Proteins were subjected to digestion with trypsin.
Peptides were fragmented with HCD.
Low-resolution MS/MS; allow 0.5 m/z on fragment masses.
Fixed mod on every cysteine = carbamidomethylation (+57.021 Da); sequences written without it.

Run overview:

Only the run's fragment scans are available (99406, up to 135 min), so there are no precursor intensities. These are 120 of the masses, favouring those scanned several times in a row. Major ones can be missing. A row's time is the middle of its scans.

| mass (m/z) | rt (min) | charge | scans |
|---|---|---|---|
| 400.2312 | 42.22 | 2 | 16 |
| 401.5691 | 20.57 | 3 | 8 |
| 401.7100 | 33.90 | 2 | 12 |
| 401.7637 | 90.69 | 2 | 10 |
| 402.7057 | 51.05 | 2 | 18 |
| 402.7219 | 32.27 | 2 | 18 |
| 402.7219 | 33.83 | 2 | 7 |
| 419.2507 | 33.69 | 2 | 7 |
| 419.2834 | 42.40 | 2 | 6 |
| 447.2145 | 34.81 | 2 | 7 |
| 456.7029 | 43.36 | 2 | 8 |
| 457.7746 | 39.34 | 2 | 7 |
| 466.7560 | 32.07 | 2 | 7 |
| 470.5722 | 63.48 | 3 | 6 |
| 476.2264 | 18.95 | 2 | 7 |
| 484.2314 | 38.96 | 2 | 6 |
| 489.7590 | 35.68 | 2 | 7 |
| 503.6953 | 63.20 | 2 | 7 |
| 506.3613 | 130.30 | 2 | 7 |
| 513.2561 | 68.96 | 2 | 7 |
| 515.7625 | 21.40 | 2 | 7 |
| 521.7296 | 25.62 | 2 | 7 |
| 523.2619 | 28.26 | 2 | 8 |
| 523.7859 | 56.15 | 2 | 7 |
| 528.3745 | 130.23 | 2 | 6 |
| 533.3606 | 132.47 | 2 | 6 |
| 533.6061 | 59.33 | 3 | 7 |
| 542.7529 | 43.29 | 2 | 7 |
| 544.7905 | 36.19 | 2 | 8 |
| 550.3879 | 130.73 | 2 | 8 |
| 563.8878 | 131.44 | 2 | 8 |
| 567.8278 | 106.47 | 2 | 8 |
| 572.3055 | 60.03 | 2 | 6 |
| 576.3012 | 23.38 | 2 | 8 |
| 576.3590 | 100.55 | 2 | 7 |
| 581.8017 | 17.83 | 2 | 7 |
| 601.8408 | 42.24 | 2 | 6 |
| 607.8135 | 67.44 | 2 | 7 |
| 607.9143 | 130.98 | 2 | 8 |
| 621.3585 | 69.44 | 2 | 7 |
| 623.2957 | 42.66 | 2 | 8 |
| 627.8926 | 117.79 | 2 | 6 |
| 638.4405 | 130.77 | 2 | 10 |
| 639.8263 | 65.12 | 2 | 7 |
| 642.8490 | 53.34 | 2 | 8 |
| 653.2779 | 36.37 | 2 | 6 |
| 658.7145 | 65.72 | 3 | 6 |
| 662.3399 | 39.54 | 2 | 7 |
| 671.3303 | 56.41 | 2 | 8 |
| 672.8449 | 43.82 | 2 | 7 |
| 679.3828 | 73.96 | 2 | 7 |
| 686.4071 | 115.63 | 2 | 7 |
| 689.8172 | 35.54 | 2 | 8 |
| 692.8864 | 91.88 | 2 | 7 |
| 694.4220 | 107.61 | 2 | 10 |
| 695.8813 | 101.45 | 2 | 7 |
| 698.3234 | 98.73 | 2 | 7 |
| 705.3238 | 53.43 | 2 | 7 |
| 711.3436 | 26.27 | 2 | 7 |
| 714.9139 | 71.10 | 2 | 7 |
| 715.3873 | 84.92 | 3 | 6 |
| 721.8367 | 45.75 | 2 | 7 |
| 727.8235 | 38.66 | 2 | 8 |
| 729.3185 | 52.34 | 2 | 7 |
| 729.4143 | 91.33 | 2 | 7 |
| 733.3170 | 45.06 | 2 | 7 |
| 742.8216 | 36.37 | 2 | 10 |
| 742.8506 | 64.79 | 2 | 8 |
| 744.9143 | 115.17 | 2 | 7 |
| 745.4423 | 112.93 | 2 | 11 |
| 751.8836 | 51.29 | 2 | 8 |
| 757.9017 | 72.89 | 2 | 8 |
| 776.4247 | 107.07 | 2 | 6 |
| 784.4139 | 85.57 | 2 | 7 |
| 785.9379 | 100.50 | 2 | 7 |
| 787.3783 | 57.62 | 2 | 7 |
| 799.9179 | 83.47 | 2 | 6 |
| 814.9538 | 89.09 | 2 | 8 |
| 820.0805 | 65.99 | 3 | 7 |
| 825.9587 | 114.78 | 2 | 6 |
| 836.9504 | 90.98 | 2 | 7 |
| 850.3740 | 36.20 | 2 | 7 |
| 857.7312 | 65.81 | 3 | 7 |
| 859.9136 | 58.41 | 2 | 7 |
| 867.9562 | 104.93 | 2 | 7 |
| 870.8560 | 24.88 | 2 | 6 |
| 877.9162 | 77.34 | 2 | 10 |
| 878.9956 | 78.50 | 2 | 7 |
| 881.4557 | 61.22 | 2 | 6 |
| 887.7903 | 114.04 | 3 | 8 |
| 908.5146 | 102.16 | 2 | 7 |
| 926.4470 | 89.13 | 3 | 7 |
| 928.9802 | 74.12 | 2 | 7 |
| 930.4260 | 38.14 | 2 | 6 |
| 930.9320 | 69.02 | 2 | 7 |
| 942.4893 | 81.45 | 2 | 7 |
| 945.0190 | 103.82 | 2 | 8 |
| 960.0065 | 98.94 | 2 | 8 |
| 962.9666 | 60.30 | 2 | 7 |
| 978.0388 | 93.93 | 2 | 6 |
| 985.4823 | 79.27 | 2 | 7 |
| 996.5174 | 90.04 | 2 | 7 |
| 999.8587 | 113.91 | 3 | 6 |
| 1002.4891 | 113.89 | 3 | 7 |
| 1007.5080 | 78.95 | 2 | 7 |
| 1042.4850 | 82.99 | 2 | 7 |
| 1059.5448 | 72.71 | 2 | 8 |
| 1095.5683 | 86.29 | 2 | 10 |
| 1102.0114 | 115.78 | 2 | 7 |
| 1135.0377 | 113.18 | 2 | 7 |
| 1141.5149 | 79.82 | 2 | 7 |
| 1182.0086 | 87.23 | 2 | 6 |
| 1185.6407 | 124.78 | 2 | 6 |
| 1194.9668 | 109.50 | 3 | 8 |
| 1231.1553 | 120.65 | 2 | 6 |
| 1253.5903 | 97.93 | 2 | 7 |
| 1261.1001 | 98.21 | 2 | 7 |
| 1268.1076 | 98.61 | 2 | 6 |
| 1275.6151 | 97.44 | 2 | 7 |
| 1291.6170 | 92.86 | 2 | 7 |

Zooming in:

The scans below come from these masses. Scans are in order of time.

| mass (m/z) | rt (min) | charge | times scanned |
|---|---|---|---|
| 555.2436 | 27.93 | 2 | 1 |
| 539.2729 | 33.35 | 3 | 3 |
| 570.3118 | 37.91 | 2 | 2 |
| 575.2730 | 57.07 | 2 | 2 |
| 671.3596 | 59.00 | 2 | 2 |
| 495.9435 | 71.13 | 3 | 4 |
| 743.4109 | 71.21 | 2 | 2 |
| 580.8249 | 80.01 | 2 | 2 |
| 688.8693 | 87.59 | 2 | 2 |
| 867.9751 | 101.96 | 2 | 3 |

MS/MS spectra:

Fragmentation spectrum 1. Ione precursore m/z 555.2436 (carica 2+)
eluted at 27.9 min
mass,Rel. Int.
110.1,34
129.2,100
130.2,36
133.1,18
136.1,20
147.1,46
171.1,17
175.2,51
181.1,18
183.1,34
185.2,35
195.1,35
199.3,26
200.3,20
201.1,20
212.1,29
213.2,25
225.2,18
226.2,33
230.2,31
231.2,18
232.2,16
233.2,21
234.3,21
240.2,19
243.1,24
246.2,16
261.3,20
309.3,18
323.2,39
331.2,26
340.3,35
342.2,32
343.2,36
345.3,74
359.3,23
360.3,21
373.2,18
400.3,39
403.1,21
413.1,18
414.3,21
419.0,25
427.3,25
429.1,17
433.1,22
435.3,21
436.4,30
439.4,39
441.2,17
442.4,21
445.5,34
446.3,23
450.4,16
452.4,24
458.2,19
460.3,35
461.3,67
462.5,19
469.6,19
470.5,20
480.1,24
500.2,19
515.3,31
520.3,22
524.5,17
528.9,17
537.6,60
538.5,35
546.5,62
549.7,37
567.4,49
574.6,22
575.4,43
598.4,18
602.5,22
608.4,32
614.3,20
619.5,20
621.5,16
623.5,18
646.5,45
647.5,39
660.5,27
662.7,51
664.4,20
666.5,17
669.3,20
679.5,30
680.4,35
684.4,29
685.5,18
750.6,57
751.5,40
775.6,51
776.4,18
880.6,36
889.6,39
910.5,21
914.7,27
Fragment ions:
ion	m/z
y1	175.2
b2-NH3	183.1
y7++	340.3
b3-H2O	342.2
b3-NH3	343.2
b4-NH3	414.3
y5	461.3
y5 iso1	462.5
p-H2O++	546.5
y6	608.4
y7	679.5
y8	750.6
y9	910.5
Possible sequences: {"QACAAFGDGGR": 0.99}

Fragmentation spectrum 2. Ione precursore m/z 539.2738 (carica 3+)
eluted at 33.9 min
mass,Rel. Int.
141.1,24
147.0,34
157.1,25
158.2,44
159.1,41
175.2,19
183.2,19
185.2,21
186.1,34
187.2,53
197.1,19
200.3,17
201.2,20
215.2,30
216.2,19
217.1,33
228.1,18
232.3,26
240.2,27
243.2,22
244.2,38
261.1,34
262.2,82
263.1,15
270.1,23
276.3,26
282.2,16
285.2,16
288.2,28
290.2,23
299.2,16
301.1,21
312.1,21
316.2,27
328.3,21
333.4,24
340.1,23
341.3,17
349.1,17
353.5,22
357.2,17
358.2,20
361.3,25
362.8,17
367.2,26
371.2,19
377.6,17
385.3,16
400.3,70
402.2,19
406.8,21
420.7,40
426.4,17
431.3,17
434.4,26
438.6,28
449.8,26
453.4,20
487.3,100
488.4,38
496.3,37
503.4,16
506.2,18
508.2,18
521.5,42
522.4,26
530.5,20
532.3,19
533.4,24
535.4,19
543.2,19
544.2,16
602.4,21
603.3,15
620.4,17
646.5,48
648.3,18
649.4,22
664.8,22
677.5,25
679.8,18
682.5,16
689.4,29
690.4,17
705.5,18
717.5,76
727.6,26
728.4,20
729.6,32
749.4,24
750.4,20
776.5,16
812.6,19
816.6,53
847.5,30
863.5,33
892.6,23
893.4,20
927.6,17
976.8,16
Fragment ions:
ion	m/z
y1	175.2
y2	232.3
y5++	244.2
y3-H2O	285.2
b3	288.2
y4	400.3
b8++	420.7
y5	487.3
y5 iso1	488.4
y6	602.4
y7	689.4
y14++	729.6
y8	776.5
b9	927.6
Possible sequences: {"GTEVRPSLSSDSPAGR": 0.99}

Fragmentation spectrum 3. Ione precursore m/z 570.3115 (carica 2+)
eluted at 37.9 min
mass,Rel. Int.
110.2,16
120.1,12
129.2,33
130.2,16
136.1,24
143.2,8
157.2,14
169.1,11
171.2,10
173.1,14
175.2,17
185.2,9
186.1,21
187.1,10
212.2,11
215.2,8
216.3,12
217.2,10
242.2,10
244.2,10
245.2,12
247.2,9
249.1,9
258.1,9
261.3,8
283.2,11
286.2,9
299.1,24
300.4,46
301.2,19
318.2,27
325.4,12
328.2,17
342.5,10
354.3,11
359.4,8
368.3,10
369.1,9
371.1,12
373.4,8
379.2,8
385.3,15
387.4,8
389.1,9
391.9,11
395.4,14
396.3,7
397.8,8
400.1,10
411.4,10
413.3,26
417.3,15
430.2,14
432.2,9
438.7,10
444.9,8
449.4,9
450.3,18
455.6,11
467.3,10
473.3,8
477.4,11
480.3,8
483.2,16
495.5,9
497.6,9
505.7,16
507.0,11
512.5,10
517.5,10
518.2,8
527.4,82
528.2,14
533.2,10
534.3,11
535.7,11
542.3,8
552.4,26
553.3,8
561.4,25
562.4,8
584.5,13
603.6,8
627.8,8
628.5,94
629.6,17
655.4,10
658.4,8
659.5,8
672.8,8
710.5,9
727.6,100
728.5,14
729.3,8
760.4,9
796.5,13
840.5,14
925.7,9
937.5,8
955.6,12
Fragment ions:
ion	m/z
y1-H2O	157.2
b2-NH3	169.1
y1	175.2
b2	186.1
y2-NH3	215.2
b3-NH3	283.2
b3	300.4
a4	385.3
b4-H2O	395.4
b4	413.3
y5	527.4
p-H2O++	561.4
y6	628.5
y6 iso1	629.6
b7	710.5
y7	727.6
y7 iso1	728.5
y8	840.5
Possible sequences: {"ANNLVTPPTGR": 0.99}

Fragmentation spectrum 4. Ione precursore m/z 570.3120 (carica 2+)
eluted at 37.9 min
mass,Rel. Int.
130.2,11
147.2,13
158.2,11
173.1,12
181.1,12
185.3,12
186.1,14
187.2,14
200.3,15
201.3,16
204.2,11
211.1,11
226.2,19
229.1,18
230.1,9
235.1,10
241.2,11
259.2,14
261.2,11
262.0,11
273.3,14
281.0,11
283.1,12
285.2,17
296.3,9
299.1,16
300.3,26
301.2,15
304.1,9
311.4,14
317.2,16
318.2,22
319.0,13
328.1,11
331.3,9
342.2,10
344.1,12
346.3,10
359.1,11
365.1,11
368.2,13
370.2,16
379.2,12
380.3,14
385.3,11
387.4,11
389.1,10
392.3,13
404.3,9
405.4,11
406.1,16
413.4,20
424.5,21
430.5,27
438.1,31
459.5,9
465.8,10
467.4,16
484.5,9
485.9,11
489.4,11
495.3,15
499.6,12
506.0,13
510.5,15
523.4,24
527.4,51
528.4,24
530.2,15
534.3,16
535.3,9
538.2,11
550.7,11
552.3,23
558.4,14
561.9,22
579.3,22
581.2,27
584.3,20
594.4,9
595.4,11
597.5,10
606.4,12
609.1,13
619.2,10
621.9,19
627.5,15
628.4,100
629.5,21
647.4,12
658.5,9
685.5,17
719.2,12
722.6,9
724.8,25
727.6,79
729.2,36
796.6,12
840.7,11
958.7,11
The same precursor as scan 3 and at about the same time. The peaks in common include scan 3's b3, b4, y5, y6 and y7.
Fragment ions:
ion	m/z
a2 or y1-NH3	158.2
b3	300.3
a4	385.3
b4	413.4
y5	527.4
y5 iso1	528.4
y6	628.4
y6 iso1	629.5
y7	727.6
Possible sequences: {"ANNLVTPPTGR": 0.99}

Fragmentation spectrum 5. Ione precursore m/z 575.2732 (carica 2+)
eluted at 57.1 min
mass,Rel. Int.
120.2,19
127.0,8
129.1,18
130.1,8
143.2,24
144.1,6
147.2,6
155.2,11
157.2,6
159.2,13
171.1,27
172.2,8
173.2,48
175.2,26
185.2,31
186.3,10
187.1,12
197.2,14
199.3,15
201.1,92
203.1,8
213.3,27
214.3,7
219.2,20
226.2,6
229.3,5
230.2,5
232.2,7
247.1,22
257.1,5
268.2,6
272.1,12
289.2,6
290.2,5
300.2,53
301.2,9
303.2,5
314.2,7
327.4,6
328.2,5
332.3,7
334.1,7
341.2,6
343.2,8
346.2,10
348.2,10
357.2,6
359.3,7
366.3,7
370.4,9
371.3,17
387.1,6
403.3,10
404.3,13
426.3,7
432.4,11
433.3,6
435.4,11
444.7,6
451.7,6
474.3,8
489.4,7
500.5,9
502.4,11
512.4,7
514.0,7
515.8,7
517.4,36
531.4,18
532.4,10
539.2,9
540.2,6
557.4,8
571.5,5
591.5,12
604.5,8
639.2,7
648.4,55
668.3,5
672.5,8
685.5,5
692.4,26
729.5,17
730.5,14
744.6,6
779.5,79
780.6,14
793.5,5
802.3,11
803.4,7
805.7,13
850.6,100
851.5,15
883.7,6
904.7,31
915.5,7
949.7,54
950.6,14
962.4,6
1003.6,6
Fragment ions:
ion	m/z
a2	173.2
y1	175.2
b2	201.1
y2-H2O or a3	272.1
y2	290.2
b3	300.2
a4	343.2
b4	371.3
y3	404.3
b5	502.4
y4	517.4
y5	648.4
y6	779.5
y6 iso1	780.6
y7	850.6
y7 iso1	851.5
y8	949.7
y8 iso1	950.6
Possible sequences: {"AEVAMMLNDR": 0.99}

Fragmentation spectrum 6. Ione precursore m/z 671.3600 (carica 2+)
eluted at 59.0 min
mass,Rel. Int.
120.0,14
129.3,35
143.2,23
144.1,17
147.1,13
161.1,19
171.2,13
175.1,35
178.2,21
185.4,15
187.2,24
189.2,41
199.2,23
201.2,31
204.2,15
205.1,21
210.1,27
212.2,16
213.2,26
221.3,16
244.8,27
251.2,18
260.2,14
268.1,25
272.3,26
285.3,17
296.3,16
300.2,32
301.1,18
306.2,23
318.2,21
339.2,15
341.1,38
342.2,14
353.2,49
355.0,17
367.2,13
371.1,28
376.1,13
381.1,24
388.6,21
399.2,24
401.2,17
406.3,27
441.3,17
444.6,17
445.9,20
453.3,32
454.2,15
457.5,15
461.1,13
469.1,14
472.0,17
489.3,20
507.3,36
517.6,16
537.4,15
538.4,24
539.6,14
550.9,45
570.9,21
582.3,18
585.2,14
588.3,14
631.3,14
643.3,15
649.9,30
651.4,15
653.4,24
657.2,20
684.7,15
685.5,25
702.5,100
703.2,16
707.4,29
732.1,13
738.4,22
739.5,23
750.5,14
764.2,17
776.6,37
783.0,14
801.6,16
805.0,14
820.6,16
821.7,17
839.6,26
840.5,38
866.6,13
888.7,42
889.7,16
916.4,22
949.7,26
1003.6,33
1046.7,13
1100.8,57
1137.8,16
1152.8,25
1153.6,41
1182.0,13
Fragment ions:
ion	m/z
b2	129.3
y1	175.1
y2-NH3	272.3
b4	339.2
y3	388.6
y4	489.3
y11++	550.9
y7	702.5
y8	801.6
y9	888.7
y9 iso1	889.7
y10	1003.6
y11	1100.8
Possible sequences: {"AGLPDSVGGVTVNR": 0.99}

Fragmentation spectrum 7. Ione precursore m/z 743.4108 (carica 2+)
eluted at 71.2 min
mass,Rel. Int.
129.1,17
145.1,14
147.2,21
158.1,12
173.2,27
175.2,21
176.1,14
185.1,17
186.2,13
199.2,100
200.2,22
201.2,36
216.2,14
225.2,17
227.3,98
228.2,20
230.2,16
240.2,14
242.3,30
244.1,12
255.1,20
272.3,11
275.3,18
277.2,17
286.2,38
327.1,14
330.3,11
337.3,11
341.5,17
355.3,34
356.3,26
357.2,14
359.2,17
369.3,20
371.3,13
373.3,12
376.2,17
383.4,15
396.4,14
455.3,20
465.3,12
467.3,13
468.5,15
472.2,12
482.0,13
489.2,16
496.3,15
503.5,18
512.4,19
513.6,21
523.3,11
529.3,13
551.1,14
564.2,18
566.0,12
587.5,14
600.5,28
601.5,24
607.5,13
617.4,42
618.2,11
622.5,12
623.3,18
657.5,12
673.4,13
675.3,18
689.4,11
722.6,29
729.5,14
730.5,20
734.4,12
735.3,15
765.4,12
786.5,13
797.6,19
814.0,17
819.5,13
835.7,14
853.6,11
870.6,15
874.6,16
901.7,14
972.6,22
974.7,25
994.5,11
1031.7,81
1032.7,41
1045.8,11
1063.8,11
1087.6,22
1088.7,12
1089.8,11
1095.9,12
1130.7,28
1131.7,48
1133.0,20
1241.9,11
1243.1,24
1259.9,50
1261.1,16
Fragment ions:
ion	m/z
y1	147.2
a2	199.2
b2	227.3
y2	275.3
b3	356.3
b4	455.3
y4	503.5
b5	512.4
y10++	566.0
y6-NH3	730.5
y8	974.7
y9	1031.7
y9 iso1	1032.7
y10	1130.7
y11	1259.9
y11 iso1	1261.1
Possible sequences: {"LIEVGNLEDDLKK": 0.99}

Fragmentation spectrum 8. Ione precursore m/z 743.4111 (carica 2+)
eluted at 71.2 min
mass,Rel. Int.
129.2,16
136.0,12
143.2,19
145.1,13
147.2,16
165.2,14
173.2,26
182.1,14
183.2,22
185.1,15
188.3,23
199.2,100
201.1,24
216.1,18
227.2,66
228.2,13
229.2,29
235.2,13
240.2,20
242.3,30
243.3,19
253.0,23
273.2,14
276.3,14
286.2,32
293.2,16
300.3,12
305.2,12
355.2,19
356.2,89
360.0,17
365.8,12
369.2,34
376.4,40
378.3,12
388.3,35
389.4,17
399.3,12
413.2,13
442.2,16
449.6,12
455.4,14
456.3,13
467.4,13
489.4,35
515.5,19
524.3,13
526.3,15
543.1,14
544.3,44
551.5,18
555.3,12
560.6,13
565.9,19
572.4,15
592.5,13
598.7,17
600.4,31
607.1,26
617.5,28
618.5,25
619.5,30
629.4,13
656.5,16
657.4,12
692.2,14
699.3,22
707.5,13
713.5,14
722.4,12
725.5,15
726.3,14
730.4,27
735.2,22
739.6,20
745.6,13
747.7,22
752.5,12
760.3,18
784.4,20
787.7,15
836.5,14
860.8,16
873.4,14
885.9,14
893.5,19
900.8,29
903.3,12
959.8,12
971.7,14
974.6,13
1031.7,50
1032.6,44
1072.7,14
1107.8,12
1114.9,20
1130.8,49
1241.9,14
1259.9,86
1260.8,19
Same precursor as scan 7 and at about the same time. Shared peaks include scan 7's b2, b3, b4, y1, y8, y9, y10 and y11.
Fragment ions:
ion	m/z
y1-H2O	129.2
y1	147.2
a2	199.2
b2	227.2
b3	356.2
y3	388.3
b4	455.4
b7	739.6
y6	747.7
y7	860.8
y8	974.6
y9	1031.7
y10	1130.8
y11	1259.9
y11 iso1	1260.8
Possible sequences: {"LIEVGNLEDDLKK": 0.99}

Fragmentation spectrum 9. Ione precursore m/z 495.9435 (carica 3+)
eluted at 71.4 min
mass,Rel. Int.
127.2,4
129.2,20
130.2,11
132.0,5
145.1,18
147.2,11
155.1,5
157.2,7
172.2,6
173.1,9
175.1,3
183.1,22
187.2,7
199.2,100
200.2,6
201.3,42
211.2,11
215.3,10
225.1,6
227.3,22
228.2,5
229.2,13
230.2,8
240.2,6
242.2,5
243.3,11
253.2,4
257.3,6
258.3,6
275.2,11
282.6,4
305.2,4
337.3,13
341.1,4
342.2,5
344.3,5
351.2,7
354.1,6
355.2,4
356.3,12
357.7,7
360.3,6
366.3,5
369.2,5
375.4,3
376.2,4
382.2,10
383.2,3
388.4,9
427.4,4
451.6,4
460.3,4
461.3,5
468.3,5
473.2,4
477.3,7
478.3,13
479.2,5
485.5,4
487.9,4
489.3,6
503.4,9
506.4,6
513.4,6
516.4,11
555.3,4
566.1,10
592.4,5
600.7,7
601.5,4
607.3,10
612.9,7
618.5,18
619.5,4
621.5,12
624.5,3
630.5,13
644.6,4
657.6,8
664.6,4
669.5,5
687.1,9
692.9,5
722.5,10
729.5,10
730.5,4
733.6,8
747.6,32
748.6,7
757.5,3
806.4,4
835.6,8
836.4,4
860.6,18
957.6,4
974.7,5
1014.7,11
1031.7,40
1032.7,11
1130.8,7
Same neutral mass as scan 8, in a different charge state and at about the same time. Shared peaks include that scan's b3, y1, y3, y6, y7, y8, y9 and y10.
Fragment ions:
ion	m/z
y1-H2O	129.2
y1	147.2
a2	199.2
b2	227.3
y2-NH3	258.3
y2	275.2
b3	356.3
y3	388.4
y4-H2O	485.5
y8++	487.9
y4	503.4
y9++	516.4
y10++	566.1
y5	618.5
y5 iso1	619.5
y11-H2O++	621.5
y11++	630.5
y12++	687.1
b7-NH3	722.5
y6-H2O	729.5
y6	747.6
y6 iso1	748.6
y7	860.6
y8	974.7
y9	1031.7
y9 iso1	1032.7
y10	1130.8
Possible sequences: {"LIEVGNLEDDLKK": 0.99}

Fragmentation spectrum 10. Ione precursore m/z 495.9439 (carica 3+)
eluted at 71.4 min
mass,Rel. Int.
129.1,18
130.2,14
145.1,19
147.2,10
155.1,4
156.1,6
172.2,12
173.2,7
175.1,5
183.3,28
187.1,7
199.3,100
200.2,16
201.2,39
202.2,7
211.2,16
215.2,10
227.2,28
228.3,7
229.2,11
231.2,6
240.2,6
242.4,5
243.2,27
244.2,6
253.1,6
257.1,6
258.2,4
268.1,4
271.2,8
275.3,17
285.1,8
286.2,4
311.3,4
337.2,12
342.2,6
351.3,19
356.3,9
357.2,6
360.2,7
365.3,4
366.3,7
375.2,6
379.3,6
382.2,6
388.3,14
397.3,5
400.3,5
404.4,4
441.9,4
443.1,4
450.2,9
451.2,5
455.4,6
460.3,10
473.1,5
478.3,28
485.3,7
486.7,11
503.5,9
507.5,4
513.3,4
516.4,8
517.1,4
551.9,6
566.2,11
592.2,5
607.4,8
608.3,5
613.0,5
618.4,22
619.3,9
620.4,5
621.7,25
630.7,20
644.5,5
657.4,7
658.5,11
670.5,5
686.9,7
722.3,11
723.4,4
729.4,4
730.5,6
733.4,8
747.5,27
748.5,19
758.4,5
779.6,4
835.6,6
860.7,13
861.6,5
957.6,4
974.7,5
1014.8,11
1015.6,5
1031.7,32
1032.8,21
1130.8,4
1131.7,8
The same precursor as scan 9 and at about the same time. The peaks in common include scan 9's y7, y8, y9, y9++, y10, y10++, y11++ and y12++.
Fragment ions:
ion	m/z
y1-H2O	129.1
y1	147.2
a2	199.3
b2	227.2
y2	275.3
b3	356.3
y3	388.3
b4	455.4
y4	503.5
y9++	516.4
y10++	566.2
y5	618.4
y5 iso1	619.3
y11++	630.7
b12++	670.5
y12++	686.9
y6	747.5
y7	860.7
y7 iso1	861.6
y8	974.7
y9	1031.7
y9 iso1	1032.8
y10	1130.8
Possible sequences: {"LIEVGNLEDDLKK": 0.99}

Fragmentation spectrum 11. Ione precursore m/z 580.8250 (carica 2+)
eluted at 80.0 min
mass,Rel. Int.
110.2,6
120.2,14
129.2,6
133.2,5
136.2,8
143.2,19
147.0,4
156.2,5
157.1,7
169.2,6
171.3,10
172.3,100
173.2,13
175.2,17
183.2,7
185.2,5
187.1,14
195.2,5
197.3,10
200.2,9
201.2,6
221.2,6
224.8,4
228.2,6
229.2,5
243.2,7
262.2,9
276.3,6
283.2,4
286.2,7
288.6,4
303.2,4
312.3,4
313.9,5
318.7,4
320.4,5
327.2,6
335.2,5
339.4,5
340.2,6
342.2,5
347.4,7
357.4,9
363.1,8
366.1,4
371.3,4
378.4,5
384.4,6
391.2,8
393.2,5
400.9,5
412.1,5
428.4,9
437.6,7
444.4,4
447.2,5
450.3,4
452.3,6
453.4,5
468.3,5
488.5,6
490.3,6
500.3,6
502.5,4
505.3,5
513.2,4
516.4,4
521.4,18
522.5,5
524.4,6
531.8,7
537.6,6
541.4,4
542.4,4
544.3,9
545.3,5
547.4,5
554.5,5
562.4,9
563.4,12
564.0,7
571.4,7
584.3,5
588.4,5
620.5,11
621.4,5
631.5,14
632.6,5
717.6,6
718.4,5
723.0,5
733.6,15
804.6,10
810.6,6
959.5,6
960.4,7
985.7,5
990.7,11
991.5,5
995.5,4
Fragment ions:
ion	m/z
immonium F	120.2
a2	143.2
b2	171.3
y1	175.2
b4	357.4
b5	428.4
y4	521.4
y4 iso1	522.5
b6	541.4
y5	620.5
y5 iso1	621.4
y6	733.6
y7	804.6
y9	990.7
y9 iso1	991.5
Possible sequences: {"GIDAALVAFQR": 0.99}

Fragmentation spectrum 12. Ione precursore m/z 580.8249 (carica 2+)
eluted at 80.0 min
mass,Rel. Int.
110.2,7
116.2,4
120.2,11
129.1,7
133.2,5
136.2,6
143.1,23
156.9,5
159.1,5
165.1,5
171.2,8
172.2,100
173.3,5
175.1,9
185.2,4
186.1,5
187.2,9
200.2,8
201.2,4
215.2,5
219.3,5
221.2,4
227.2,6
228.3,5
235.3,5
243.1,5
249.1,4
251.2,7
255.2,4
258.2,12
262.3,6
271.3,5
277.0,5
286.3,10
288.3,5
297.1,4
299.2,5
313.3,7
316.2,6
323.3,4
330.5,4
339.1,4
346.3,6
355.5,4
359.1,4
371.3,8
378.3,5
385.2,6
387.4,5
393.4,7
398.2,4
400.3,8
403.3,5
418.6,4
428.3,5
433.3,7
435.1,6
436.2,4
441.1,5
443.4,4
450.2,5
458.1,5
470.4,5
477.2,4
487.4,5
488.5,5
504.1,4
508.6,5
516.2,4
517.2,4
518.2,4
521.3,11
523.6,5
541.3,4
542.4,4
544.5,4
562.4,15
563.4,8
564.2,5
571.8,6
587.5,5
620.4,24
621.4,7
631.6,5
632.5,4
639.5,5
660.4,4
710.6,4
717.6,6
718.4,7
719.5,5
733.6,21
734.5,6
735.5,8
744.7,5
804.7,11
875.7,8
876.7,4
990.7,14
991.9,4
The same precursor as scan 11 and at about the same time. The peaks in common include that scan's b5, b6, y1, y4, y5, y6, y7 and y9.
Fragment ions:
ion	m/z
immonium F	120.2
a2	143.1
b2	171.2
y1	175.1
a3	258.2
b3	286.3
b5	428.3
y4	521.3
b6	541.3
y5	620.4
y5 iso1	621.4
y6	733.6
y6 iso1	734.5
y7	804.7
y8	875.7
y8 iso1	876.7
y9	990.7
Possible sequences: {"GIDAALVAFQR": 0.99}

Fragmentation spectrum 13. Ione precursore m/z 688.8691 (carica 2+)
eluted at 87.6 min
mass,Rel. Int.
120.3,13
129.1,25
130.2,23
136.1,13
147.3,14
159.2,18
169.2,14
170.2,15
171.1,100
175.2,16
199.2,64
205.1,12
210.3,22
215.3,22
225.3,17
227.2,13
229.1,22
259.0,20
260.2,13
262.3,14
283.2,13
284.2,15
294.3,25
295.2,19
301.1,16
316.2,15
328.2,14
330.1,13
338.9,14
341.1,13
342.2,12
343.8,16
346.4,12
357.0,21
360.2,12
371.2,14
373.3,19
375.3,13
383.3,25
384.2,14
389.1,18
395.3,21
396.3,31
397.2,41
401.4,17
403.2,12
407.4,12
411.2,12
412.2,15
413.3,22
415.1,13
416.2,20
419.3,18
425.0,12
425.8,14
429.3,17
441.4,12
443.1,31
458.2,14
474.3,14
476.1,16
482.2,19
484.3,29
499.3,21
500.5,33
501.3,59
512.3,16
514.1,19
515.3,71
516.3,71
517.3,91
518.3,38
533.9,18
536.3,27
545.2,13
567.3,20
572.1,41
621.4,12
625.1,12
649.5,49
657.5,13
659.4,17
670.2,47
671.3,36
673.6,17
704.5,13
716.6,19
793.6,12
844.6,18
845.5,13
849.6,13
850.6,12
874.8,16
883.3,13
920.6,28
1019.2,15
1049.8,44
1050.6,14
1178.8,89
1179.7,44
Fragment ions:
ion	m/z
immonium F	120.3
y1-H2O	129.1
y1	147.3
a2	171.1
b2	199.2
y2	294.3
b3	328.2
y3	407.4
a4	429.3
y4	536.3
y5	649.5
y8	920.6
y9	1049.8
y9 iso1	1050.6
y10	1178.8
y10 iso1	1179.7
Possible sequences: {"VVEEGDVIEIFK": 0.99}

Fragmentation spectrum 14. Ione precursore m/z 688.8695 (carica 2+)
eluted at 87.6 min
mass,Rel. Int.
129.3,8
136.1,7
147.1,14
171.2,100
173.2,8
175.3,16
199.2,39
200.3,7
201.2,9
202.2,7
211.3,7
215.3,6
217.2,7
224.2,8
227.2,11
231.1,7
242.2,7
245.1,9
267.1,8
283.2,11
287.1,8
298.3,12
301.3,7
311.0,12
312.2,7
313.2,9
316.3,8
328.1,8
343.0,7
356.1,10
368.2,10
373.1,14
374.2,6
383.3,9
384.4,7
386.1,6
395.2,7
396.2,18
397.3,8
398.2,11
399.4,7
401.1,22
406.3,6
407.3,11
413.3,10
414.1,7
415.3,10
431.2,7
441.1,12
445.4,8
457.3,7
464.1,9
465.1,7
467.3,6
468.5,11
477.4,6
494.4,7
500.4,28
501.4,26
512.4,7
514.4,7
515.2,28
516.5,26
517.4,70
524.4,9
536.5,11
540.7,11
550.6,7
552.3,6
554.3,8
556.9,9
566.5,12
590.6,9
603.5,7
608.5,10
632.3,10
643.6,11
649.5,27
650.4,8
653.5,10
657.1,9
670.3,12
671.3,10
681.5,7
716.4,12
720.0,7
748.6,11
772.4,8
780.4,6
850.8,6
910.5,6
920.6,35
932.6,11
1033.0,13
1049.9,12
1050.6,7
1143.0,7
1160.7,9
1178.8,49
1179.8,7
The same precursor as scan 13 and at about the same time. Recurring here: that scan's b3, y1, y3, y4, y5, y8, y9 and y10.
Fragment ions:
ion	m/z
y1-H2O	129.3
y1	147.1
a2	171.2
b2	199.2
b3	328.1
y3	407.3
b4	457.3
b5	514.4
y4	536.5
y5-NH3	632.3
y5	649.5
y5 iso1	650.4
y6	748.6
y8	920.6
y9	1049.9
y10-H2O	1160.7
y10	1178.8
y10 iso1	1179.8
Possible sequences: {"VVEEGDVIEIFK": 0.99}

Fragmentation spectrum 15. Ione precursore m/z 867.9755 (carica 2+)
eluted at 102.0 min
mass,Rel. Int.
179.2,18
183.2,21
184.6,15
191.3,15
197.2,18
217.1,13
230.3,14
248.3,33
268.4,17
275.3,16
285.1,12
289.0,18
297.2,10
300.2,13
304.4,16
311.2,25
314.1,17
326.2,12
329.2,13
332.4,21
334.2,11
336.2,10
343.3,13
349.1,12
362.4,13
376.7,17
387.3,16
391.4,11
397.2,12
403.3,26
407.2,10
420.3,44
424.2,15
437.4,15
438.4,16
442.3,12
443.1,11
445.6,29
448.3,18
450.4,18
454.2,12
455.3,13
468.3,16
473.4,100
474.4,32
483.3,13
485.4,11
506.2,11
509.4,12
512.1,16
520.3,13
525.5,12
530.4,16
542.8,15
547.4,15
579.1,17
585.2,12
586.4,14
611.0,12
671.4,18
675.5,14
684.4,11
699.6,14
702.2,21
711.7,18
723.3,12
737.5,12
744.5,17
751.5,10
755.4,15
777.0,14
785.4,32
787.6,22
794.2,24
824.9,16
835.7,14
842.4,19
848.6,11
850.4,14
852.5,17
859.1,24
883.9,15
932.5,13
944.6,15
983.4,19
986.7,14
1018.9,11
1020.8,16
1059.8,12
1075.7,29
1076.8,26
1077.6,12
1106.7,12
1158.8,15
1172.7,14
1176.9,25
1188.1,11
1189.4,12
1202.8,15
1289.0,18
Fragment ions:
ion	m/z
y2	248.3
b4	349.1
a5	420.3
b5	448.3
y4	473.4
y4 iso1	474.4
b6	547.4
y5	586.4
y6	699.6
p-H2O++	859.1
y9	1075.7
Possible sequences: {"YGAGVVLNDFLLPQTK": 0.99}

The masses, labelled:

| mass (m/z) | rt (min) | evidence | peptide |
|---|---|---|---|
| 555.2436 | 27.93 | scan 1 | QACAAFGDGGR |
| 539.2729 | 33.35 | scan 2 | GTEVRPSLSSDSPAGR |
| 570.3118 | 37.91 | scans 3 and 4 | ANNLVTPPTGR |
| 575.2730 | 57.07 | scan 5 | AEVAMMLNDR |
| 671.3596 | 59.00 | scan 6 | AGLPDSVGGVTVNR |
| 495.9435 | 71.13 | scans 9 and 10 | LIEVGNLEDDLKK |
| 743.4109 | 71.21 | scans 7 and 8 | LIEVGNLEDDLKK |
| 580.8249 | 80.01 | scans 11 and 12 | GIDAALVAFQR |
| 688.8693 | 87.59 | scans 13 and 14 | VVEEGDVIEIFK |
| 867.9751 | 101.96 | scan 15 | YGAGVVLNDFLLPQTK |